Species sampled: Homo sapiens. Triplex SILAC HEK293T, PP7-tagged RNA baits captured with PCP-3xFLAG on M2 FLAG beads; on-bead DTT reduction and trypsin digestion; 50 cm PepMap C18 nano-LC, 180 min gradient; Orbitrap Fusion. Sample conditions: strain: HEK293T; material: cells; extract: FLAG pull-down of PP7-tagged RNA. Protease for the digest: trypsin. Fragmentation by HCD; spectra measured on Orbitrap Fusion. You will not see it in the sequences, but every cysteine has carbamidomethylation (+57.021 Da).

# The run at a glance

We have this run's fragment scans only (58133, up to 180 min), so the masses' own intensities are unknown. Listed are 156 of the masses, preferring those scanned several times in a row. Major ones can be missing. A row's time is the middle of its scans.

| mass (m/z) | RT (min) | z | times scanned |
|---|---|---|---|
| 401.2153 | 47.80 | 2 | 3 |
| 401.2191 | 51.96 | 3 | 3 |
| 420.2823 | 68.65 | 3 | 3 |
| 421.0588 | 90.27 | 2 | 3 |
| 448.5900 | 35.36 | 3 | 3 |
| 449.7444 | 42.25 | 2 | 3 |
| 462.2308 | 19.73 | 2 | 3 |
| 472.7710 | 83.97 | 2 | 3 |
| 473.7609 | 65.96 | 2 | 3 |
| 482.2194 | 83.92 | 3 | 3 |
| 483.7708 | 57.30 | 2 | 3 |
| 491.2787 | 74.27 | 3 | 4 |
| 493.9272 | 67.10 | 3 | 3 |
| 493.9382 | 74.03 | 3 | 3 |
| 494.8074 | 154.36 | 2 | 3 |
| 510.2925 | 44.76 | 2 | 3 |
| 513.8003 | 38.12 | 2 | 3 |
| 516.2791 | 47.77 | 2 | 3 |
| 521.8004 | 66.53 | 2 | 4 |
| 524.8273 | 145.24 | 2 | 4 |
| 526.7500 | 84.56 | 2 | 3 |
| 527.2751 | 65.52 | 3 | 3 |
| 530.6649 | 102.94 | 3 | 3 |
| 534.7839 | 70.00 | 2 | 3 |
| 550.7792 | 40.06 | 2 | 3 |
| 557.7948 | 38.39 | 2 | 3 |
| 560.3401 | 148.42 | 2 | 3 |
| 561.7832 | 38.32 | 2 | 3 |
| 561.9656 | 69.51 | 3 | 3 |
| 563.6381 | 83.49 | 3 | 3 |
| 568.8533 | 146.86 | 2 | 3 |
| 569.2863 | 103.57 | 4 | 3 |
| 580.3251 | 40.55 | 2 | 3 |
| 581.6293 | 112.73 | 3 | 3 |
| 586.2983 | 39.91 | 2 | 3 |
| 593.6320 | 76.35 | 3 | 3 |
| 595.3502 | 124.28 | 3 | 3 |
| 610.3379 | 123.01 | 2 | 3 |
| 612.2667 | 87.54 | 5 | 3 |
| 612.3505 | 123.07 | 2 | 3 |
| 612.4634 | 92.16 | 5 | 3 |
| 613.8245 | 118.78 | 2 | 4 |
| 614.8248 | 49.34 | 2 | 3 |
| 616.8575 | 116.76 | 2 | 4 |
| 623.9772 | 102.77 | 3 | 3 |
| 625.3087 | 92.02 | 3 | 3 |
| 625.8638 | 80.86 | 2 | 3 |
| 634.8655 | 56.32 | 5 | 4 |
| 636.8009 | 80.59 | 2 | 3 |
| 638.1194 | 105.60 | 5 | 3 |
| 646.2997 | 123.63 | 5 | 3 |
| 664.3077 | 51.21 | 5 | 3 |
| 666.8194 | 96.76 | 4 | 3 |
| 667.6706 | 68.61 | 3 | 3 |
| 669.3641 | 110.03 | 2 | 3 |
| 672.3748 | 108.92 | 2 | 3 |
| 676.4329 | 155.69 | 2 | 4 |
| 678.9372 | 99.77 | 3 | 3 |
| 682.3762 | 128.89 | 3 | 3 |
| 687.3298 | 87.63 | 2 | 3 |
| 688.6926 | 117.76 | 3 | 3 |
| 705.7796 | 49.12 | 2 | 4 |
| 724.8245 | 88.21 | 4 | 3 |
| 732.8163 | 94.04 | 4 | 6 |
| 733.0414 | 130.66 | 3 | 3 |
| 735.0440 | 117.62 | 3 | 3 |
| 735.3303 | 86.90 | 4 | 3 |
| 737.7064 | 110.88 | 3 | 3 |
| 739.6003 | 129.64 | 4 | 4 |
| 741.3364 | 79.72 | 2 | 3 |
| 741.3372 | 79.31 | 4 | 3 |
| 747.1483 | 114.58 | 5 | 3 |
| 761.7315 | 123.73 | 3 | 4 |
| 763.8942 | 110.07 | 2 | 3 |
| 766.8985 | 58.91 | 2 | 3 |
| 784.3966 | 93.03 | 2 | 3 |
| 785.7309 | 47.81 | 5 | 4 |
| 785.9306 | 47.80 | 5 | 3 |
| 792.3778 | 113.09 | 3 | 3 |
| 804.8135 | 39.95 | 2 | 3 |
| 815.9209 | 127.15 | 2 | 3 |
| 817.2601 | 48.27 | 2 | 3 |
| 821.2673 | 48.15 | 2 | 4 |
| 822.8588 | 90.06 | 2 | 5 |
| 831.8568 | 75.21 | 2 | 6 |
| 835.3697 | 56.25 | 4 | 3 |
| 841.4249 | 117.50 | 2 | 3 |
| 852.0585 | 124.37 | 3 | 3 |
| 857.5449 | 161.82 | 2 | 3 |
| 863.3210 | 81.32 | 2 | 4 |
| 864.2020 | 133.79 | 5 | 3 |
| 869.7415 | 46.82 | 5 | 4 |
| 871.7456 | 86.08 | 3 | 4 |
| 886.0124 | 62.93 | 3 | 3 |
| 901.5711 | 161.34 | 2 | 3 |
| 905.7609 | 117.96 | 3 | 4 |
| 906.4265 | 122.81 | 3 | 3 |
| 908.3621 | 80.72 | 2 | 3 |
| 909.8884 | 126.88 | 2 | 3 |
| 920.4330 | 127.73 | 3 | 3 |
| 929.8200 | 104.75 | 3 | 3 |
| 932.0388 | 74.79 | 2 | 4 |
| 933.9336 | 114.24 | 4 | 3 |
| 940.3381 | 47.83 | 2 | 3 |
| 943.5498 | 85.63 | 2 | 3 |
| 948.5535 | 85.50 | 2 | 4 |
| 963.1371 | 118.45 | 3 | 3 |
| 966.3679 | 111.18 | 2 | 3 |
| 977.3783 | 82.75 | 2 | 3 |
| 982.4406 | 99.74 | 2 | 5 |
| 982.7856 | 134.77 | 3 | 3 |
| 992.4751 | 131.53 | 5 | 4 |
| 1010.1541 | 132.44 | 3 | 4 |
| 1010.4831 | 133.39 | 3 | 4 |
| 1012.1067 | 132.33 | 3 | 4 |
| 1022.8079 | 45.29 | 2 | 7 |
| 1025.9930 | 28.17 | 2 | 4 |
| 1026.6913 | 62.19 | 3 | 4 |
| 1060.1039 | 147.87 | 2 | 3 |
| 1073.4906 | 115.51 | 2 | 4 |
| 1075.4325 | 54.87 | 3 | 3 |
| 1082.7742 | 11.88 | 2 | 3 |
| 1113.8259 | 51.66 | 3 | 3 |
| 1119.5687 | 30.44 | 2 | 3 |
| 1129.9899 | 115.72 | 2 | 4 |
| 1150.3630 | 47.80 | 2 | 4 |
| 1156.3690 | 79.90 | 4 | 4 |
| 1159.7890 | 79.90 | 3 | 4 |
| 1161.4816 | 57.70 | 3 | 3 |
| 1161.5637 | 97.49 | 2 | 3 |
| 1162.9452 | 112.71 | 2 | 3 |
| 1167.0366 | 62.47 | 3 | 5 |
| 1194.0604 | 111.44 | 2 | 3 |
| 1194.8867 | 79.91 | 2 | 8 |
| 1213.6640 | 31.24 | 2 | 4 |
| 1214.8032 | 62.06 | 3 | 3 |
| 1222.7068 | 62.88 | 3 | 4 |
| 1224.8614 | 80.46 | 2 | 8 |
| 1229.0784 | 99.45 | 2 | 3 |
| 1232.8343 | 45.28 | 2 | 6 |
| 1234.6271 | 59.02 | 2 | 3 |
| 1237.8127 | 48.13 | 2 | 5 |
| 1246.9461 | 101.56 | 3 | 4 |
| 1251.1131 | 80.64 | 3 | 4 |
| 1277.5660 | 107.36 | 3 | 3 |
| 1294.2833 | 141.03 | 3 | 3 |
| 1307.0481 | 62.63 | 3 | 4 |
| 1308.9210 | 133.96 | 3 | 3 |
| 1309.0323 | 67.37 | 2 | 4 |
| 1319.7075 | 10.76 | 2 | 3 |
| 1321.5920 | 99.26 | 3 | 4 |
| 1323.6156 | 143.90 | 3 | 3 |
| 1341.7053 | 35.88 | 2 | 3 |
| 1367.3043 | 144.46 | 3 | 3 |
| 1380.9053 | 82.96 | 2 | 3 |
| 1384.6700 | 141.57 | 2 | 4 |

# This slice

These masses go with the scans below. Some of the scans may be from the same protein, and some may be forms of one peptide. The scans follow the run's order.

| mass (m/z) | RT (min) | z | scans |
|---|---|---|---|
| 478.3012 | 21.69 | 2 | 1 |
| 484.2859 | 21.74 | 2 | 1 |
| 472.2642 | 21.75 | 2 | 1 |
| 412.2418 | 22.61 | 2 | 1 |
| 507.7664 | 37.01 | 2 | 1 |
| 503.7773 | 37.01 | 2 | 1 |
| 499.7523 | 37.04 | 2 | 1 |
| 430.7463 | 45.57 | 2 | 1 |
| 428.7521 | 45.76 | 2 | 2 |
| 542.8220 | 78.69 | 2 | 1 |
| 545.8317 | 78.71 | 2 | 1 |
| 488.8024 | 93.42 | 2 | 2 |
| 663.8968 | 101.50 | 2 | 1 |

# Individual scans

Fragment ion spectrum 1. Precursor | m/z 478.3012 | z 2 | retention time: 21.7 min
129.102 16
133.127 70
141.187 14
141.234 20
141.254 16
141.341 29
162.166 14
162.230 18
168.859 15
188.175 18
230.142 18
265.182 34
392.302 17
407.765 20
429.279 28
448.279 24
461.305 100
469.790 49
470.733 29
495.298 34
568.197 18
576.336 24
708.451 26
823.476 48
Peak annotations: 265.182 -> y2 +NK(+4) | 461.305 -> y4 +PV | 576.336 -> y5 +D | 708.451 -> y6 +K(+4) | 823.476 -> y7 +D | 495.298 -> b4 | 133.127 -> y1-H2O | 230.142 -> b2-H2O | 469.790 -> parent-NH3++
Suggested sequence: K(+4)DK(+4)DPVNK(+4) [0.99]
From: Small ribosomal subunit protein eS25 (RPS25, P62851)

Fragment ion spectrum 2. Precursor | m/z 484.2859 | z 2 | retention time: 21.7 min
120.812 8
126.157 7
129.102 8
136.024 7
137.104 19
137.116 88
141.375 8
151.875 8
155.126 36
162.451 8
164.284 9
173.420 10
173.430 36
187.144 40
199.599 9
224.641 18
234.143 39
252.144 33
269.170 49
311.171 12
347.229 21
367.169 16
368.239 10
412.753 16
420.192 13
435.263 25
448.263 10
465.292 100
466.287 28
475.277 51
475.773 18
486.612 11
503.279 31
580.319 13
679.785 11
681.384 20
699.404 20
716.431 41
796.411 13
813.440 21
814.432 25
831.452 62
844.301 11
Peak annotations: 155.126 -> y1 +K(+8) | 269.170 -> y2 +N | 368.239 -> y3 +V | 465.292 -> y4 +P | 580.319 -> y5 +D | 716.431 -> y6 +K(+8) | 831.452 -> y7 +D | 252.144 -> b2 +K(+8)D | 503.279 -> b4 +K(+8)D | 699.404 -> b6 +PV | 813.440 -> b7 +N | 137.116 -> y1-H2O | 448.263 -> y4-NH3 | 814.432 -> y7-NH3 | 681.384 -> b6-H2O | 796.411 -> b7-NH3 | 475.277 -> parent-H2O++ | 475.773 -> parent-NH3++ | 311.171 -> internal-PVN | 367.169 -> internal-DK(+8)D
Suggested sequence: K(+8)DK(+8)DPVNK(+8) [0.99]
From: Small ribosomal subunit protein eS25 (RPS25, P62851)

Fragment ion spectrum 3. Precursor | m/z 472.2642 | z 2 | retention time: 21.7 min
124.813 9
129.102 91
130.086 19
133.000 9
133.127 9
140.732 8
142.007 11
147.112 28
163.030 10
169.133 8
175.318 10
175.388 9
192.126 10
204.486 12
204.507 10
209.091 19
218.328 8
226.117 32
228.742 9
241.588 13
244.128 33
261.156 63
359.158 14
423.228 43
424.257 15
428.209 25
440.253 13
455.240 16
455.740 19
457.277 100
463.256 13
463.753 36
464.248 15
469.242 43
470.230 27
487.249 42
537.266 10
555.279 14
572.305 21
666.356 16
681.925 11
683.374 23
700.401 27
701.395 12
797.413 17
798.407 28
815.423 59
Peak annotations: 147.112 -> y1 +K | 261.156 -> y2 +N | 457.277 -> y4 +PV | 572.305 -> y5 +D | 700.401 -> y6 +K | 815.423 -> y7 +D | 244.128 -> b2 +KD | 487.249 -> b4 +KD | 683.374 -> b6 +PV | 797.413 -> b7 +N | 129.102 -> y1-H2O | 130.086 -> y1-NH3 | 440.253 -> y4-NH3 | 555.279 -> y5-NH3 | 798.407 -> y7-NH3 | 226.117 -> b2-H2O | 469.242 -> b4-H2O | 470.230 -> b4-NH3 | 666.356 -> b6-NH3 | 463.256 -> parent-H2O++ | 463.753 -> parent-NH3++ | 359.158 -> internal-DKD
Suggested sequence: KDKDPVNK [0.99]
From: Small ribosomal subunit protein eS25 (RPS25, P62851)

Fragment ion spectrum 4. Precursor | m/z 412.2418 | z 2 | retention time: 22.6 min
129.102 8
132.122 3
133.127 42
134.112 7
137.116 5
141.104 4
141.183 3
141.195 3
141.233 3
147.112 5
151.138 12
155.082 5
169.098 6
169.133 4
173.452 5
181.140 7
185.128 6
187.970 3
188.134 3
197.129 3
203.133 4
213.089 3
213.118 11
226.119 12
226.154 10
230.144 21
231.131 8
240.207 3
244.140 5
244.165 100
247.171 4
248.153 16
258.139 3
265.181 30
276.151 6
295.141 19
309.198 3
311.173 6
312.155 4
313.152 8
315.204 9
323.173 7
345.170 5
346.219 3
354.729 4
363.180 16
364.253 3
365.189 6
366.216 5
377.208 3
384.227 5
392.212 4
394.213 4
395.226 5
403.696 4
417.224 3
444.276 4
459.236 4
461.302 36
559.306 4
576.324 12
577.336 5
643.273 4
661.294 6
Compared with scan 1, this peptide measures about 132.12 Da lighter. The peaks in common include that scan's y2, y4 and y5. Shifted by that mass: that scan's b4 to 363.180 (b3 here).
Peak annotations: 151.138 -> y1 +K(+4) | 265.181 -> y2 +N | 364.253 -> y3 +V | 461.302 -> y4 +P | 576.324 -> y5 +D | 354.729 -> y6++ +K(+4) | 248.153 -> b2 +DK(+4) | 363.180 -> b3 +D | 559.306 -> b5 +PV | 133.127 -> y1-H2O | 134.112 -> y1-NH3 | 247.171 -> y2-H2O | 444.276 -> y4-NH3 | 346.219 -> y6-NH3++ | 230.144 -> b2-H2O | 231.131 -> b2-NH3 | 345.170 -> b3-H2O | 311.173 -> internal-PVN | 312.155 -> internal-DPV
Suggested sequence: DK(+4)DPVNK(+4) [0.99]
From: Small ribosomal subunit protein eS25 (RPS25, P62851)

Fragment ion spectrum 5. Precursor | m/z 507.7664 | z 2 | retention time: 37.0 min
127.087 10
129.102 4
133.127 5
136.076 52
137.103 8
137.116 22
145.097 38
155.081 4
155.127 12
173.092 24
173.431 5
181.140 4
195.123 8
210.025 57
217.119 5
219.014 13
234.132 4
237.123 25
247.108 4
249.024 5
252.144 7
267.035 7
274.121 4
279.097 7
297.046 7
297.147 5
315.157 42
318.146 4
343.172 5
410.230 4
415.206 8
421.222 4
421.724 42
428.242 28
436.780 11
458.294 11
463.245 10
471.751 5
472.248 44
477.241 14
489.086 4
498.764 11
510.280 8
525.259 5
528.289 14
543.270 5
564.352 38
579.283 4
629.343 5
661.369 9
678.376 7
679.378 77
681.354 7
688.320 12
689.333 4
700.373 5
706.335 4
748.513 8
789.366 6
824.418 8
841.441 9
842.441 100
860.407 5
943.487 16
Peak annotations: 155.127 -> y1 +K(+8) | 315.157 -> y2 +C | 428.242 -> y3 +L | 564.352 -> y4 +K(+8) | 679.378 -> y5 +D | 842.441 -> y6 +Y | 421.724 -> y6++ | 943.487 -> y7 +T | 472.248 -> y7++ | 173.092 -> b2 +AT | 700.373 -> b6 | 860.407 -> b7 +C | 137.116 -> y1-H2O | 297.147 -> y2-H2O | 410.230 -> y3-H2O | 661.369 -> y5-H2O | 463.245 -> y7-H2O++ | 155.081 -> b2-H2O | 318.146 -> b3-H2O | 145.097 -> a2 | 498.764 -> parent-H2O++ | 252.144 -> internal-DK(+8) | 274.121 -> internal-LC | 279.097 -> internal-YD | 415.206 -> internal-YDK(+8) | 525.259 -> internal-DK(+8)LC | 528.289 -> internal-YDK(+8)L | 136.076 -> immonium Y
Suggested sequence: ATYDK(+8)LCK(+8) [0.99]
From: Small ribosomal subunit protein eS25 (RPS25, P62851)

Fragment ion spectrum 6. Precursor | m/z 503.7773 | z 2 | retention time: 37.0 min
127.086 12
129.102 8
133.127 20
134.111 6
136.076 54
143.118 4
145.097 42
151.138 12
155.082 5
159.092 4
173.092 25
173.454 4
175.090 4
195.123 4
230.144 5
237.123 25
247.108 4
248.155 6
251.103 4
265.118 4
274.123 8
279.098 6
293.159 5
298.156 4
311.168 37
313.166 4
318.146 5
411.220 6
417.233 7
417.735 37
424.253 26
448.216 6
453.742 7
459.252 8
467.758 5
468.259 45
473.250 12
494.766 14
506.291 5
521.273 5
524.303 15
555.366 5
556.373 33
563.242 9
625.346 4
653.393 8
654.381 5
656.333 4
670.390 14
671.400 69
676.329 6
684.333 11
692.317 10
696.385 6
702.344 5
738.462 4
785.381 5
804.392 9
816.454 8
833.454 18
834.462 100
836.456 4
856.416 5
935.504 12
Compared with scan 5, this peptide measures about 7.98 Da lighter. Recurring here: that scan's b2. Shifted by that mass, divided by the ion's charge: that scan's y4 to 556.373, y5 to 671.400, y6 to 834.462, y6++ to 417.735, y7 to 935.504.
Peak annotations: 151.138 -> y1 +K(+4) | 311.168 -> y2 +C | 424.253 -> y3 +L | 556.373 -> y4 +K(+4) | 671.400 -> y5 +D | 834.462 -> y6 +Y | 417.735 -> y6++ | 935.504 -> y7 +T | 468.259 -> y7++ | 173.092 -> b2 +AT | 696.385 -> b6 | 856.416 -> b7 +C | 133.127 -> y1-H2O | 134.111 -> y1-NH3 | 293.159 -> y2-H2O | 653.393 -> y5-H2O | 816.454 -> y6-H2O | 459.252 -> y7-H2O++ | 155.082 -> b2-H2O | 318.146 -> b3-H2O | 145.097 -> a2 | 237.123 -> internal-TY-CO | 247.108 -> internal-TY-H2O | 248.155 -> internal-DK(+4) | 251.103 -> internal-YD-CO | 265.118 -> internal-TY | 274.123 -> internal-LC | 279.098 -> internal-YD | 411.220 -> internal-YDK(+4) | 524.303 -> internal-YDK(+4)L | 136.076 -> immonium Y
Suggested sequence: ATYDK(+4)LCK(+4) [0.99]
From: Small ribosomal subunit protein eS25 (RPS25, P62851)

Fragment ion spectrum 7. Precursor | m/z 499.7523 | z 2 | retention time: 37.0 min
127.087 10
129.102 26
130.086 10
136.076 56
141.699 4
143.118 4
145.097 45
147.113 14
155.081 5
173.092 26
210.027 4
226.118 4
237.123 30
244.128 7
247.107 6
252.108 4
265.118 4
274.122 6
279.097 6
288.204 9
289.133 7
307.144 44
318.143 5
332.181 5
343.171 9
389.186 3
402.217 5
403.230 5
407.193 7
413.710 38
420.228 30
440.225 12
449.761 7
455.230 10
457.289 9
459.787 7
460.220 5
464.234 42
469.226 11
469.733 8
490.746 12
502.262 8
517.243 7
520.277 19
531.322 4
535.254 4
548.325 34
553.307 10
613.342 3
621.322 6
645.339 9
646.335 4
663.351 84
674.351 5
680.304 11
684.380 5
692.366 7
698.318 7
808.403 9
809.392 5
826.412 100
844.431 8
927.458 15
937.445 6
Against scan 6, this peptide measures about 8.05 Da lighter. The peaks in common include that scan's b2. Shifted by that mass, divided by the ion's charge: scan 6's y4 to 548.325, y5 to 663.351, y6 to 826.412, y6++ to 413.710, y7 to 927.458.
Peak annotations: 147.113 -> y1 +K | 307.144 -> y2 +C | 420.228 -> y3 +L | 548.325 -> y4 +K | 663.351 -> y5 +D | 332.181 -> y5++ | 826.412 -> y6 +Y | 413.710 -> y6++ | 927.458 -> y7 +T | 464.234 -> y7++ | 173.092 -> b2 +AT | 692.366 -> b6 | 129.102 -> y1-H2O | 130.086 -> y1-NH3 | 289.133 -> y2-H2O | 402.217 -> y3-H2O | 645.339 -> y5-H2O | 808.403 -> y6-H2O | 809.392 -> y6-NH3 | 455.230 -> y7-H2O++ | 155.081 -> b2-H2O | 318.143 -> b3-H2O | 674.351 -> b6-H2O | 145.097 -> a2 | 490.746 -> parent-H2O++ | 237.123 -> internal-TY-CO | 244.128 -> internal-DK | 247.107 -> internal-TY-H2O | 265.118 -> internal-TY | 274.122 -> internal-LC | 279.097 -> internal-YD | 407.193 -> internal-YDK | 517.243 -> internal-DKLC | 520.277 -> internal-YDKL | 136.076 -> immonium Y
Suggested sequence: ATYDKLCK [0.99]
From: Small ribosomal subunit protein eS25 (RPS25, P62851)

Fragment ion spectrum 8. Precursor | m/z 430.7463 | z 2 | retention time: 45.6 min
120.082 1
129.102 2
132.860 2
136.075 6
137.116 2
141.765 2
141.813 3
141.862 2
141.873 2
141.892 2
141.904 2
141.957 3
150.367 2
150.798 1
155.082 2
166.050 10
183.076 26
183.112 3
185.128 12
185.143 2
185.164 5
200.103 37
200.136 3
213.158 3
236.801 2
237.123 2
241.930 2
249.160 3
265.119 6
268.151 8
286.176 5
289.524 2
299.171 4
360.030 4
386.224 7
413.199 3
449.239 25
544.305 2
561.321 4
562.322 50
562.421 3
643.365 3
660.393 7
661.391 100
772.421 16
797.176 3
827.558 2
Peak annotations: 185.128 -> y1 +R(+10) | 286.176 -> y2 +T | 449.239 -> y3 +Y | 562.322 -> y4 +I | 661.391 -> y5 +V | 200.103 -> b2 +AQ | 299.171 -> b3 +V | 772.421 -> y6-NH3 | 386.224 -> y6-H2O++ | 183.076 -> b2-NH3 | 185.164 -> internal-VI-CO | 213.158 -> internal-VI | 237.123 -> internal-YT-CO | 265.119 -> internal-YT | 136.075 -> immonium Y
Suggested sequence: AQVIYTR(+10) [0.99]
From: Small ribosomal subunit protein eS25 (RPS25, P62851)

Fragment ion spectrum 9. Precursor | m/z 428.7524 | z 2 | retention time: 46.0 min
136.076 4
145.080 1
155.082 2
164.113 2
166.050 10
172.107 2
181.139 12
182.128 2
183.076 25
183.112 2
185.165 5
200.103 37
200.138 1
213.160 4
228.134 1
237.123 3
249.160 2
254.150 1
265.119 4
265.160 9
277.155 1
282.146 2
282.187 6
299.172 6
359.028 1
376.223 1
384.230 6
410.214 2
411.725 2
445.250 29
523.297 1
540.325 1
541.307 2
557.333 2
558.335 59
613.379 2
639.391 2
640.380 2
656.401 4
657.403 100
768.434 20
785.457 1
Relative to scan 8, the neutral mass is about 3.99 Da lighter. Recurring here: that scan's b2 and b3. Moved by the same mass: scan 8's y1 to 181.139, y2 to 282.187, y3 to 445.250, y4 to 558.335, y5 to 657.403.
Peak annotations: 181.139 -> y1 +R(+6) | 282.187 -> y2 +T | 445.250 -> y3 +Y | 558.335 -> y4 +I | 657.403 -> y5 +V | 785.457 -> y6 +Q | 200.103 -> b2 +AQ | 299.172 -> b3 +V | 164.113 -> y1-NH3 | 265.160 -> y2-NH3 | 540.325 -> y4-H2O | 541.307 -> y4-NH3 | 639.391 -> y5-H2O | 640.380 -> y5-NH3 | 768.434 -> y6-NH3 | 384.230 -> y6-H2O++ | 183.076 -> b2-NH3 | 282.146 -> b3-NH3 | 172.107 -> a2 | 185.165 -> internal-VI-CO | 200.138 -> internal-QV-CO | 213.160 -> internal-VI | 228.134 -> internal-QV | 237.123 -> internal-YT-CO | 249.160 -> internal-IY-CO | 265.119 -> internal-YT | 277.155 -> internal-IY | 376.223 -> internal-VIY | 136.076 -> immonium Y
Suggested sequence: AQVIYTR(+6) [0.99]
From: Small ribosomal subunit protein eS25 (RPS25, P62851)

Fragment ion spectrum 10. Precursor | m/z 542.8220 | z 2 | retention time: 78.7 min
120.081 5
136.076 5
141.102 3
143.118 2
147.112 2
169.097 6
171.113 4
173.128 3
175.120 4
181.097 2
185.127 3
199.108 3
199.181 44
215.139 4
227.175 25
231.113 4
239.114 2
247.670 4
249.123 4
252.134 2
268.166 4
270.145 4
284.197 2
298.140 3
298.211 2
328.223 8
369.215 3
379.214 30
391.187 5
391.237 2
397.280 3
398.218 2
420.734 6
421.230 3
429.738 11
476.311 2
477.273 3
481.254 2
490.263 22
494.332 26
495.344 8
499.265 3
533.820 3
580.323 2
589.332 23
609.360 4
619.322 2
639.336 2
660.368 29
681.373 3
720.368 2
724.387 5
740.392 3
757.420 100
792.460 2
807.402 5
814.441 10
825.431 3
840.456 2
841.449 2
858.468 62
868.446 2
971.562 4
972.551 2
Peak annotations: 175.120 -> y1 +R | 490.263 -> y4 +VSE | 589.332 -> y5 +V | 660.368 -> y6 +A | 757.420 -> y7 +P | 379.214 -> y7++ | 858.468 -> y8 +T | 429.738 -> y8++ | 227.175 -> b2 +LI | 328.223 -> b3 +T | 740.392 -> y7-NH3 | 840.456 -> y8-H2O | 841.449 -> y8-NH3 | 420.734 -> y8-H2O++ | 477.273 -> y9-H2O++ | 199.181 -> a2 | 533.820 -> parent-H2O++ | 141.102 -> internal-PA-CO | 143.118 -> internal-AV-CO | 169.097 -> internal-PA | 171.113 -> internal-AV | 181.097 -> internal-TP-H2O | 199.108 -> internal-TP | 215.139 -> internal-IT | 252.134 -> internal-TPA-H2O | 268.166 -> internal-PAV | 270.145 -> internal-TPA | 369.215 -> internal-TPAV
Suggested sequence: LITPAVVSER [0.99]
From: Small ribosomal subunit protein eS25 (RPS25, P62851)

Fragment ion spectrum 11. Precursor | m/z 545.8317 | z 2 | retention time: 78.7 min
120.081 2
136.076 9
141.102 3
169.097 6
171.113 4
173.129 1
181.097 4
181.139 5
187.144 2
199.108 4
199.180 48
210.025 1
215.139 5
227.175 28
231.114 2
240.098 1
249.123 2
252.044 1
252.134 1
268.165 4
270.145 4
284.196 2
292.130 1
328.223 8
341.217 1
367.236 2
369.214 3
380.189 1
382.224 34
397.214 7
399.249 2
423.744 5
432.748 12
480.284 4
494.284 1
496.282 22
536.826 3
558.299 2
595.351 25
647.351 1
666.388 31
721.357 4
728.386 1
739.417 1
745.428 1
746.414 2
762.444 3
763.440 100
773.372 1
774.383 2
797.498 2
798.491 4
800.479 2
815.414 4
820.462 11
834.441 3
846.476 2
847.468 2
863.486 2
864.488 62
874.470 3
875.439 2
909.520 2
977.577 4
Against scan 10, the neutral mass is about 6.02 Da heavier. Shared peaks include scan 10's b2 and b3. Moved by the same mass: that scan's y1 to 181.139, y4 to 496.282, y5 to 595.351, y6 to 666.388, y7 to 763.440.
Peak annotations: 181.139 -> y1 +R(+6) | 397.214 -> y3 +SE | 496.282 -> y4 +V | 595.351 -> y5 +V | 666.388 -> y6 +A | 763.440 -> y7 +P | 382.224 -> y7++ | 864.488 -> y8 +T | 432.748 -> y8++ | 977.577 -> y9 +I | 227.175 -> b2 +LI | 328.223 -> b3 +T | 380.189 -> y3-NH3 | 745.428 -> y7-H2O | 746.414 -> y7-NH3 | 846.476 -> y8-H2O | 847.468 -> y8-NH3 | 423.744 -> y8-H2O++ | 480.284 -> y9-H2O++ | 199.180 -> a2 | 536.826 -> parent-H2O++ | 141.102 -> internal-PA-CO | 169.097 -> internal-PA | 171.113 -> internal-AV | 181.097 -> internal-TP-H2O | 187.144 -> internal-IT-CO | 199.108 -> internal-TP | 215.139 -> internal-IT | 252.134 -> internal-TPA-H2O | 268.165 -> internal-PAV | 270.145 -> internal-TPA | 367.236 -> internal-PAVV | 369.214 -> internal-TPAV
Suggested sequence: LITPAVVSER(+6) [0.99]
From: Small ribosomal subunit protein eS25 (RPS25, P62851)

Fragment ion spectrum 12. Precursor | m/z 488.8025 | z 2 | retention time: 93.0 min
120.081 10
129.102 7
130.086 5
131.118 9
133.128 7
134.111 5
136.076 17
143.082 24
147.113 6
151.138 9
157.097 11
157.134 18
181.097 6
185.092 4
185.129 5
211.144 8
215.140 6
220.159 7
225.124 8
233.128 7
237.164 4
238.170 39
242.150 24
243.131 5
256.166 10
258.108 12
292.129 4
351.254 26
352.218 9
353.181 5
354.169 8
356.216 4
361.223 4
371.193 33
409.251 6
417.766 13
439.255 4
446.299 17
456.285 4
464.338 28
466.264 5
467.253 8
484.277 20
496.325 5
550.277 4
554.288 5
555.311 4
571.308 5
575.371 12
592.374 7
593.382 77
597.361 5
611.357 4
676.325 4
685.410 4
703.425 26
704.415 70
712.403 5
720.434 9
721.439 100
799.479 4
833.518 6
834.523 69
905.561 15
Peak annotations: 151.138 -> y1 +K(+4) | 238.170 -> y2 +S | 351.254 -> y3 +L | 464.338 -> y4 +L | 593.382 -> y5 +E | 721.439 -> y6 +Q | 361.223 -> y6++ | 834.523 -> y7 +L | 417.766 -> y7++ | 905.561 -> y8 +A | 143.082 -> b2 +AA | 256.166 -> b3 +L | 133.128 -> y1-H2O | 134.111 -> y1-NH3 | 220.159 -> y2-H2O | 575.371 -> y5-H2O | 703.425 -> y6-H2O | 704.415 -> y6-NH3 | 352.218 -> y6-H2O++ | 409.251 -> y7-NH3++ | 157.134 -> internal-AL-CO | 185.129 -> internal-AL | 242.150 -> internal-LQ | 258.108 -> internal-QE | 353.181 -> internal-LQE-H2O | 356.216 -> internal-ELL | 371.193 -> internal-LQE | 484.277 -> internal-LQEL
Suggested sequence: AALQELLSK(+4) [0.99]
From: Small ribosomal subunit protein eS25 (RPS25, P62851)

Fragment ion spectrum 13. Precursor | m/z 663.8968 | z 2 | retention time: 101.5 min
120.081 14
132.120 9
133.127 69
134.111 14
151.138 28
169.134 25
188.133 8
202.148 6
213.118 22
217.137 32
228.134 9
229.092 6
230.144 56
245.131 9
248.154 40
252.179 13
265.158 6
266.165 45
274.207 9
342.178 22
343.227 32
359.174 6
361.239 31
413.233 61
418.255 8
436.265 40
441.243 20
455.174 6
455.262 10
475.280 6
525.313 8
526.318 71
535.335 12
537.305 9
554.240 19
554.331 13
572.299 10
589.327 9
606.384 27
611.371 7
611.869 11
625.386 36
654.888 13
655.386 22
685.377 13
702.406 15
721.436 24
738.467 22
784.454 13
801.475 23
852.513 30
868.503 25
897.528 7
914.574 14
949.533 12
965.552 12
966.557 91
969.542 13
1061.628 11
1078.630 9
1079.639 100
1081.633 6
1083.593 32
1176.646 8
Peak annotations: 151.138 -> y1 +K(+4) | 266.165 -> y2 +D | 413.233 -> y3 +F | 526.318 -> y4 +L | 625.386 -> y5 +V | 738.467 -> y6 +L | 852.513 -> y7 +N | 966.557 -> y8 +N | 1079.639 -> y9 +L | 606.384 -> y10++ +K(+4) | 248.154 -> b2 +DK(+4) | 361.239 -> b3 +L | 475.280 -> b4 +N | 589.327 -> b5 +N | 702.406 -> b6 +L | 801.475 -> b7 +V | 1061.628 -> b9 +LF | 1176.646 -> b10 +D | 133.127 -> y1-H2O | 134.111 -> y1-NH3 | 721.436 -> y6-NH3 | 949.533 -> y8-NH3 | 230.144 -> b2-H2O | 343.227 -> b3-H2O | 572.299 -> b5-NH3 | 685.377 -> b6-NH3 | 784.454 -> b7-NH3 | 897.528 -> b8-NH3 | 654.888 -> parent-H2O++ | 655.386 -> parent-NH3++ | 228.134 -> internal-LN | 229.092 -> internal-NN | 342.178 -> internal-LNN | 441.243 -> internal-NNLV | 455.262 -> internal-LNNL | 120.081 -> immonium F
Suggested sequence: DK(+4)LNNLVLFDK(+4) [0.99]
From: Small ribosomal subunit protein eS25 (RPS25, P62851)

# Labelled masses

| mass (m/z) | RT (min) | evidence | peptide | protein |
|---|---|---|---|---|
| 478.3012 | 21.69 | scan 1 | K(+4)DK(+4)DPVNK(+4) | RPS25 |
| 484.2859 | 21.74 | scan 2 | K(+8)DK(+8)DPVNK(+8) | RPS25 |
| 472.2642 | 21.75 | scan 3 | KDKDPVNK | RPS25 |
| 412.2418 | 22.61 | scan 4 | DK(+4)DPVNK(+4) | RPS25 |
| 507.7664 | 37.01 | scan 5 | ATYDK(+8)LCK(+8) | RPS25 |
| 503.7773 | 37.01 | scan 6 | ATYDK(+4)LCK(+4) | RPS25 |
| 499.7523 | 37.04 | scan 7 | ATYDKLCK | RPS25 |
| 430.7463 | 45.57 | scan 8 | AQVIYTR(+10) | RPS25 |
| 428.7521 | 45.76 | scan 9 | AQVIYTR(+6) | RPS25 |
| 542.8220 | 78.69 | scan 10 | LITPAVVSER | RPS25 |
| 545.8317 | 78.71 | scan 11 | LITPAVVSER(+6) | RPS25 |
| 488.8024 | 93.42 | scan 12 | AALQELLSK(+4) | RPS25 |
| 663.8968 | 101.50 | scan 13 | DK(+4)LNNLVLFDK(+4) | RPS25 |

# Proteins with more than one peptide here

- Scans 1, 2, 3, 4, 5, 6, 7, 8, 9, 10, 11, 12 and 13: 7 peptides of Small ribosomal subunit protein eS25 (RPS25, P62851). These scans cover residues 18-25, 42-60, 67-76, 86-94 and 105-111 of its 125 residues.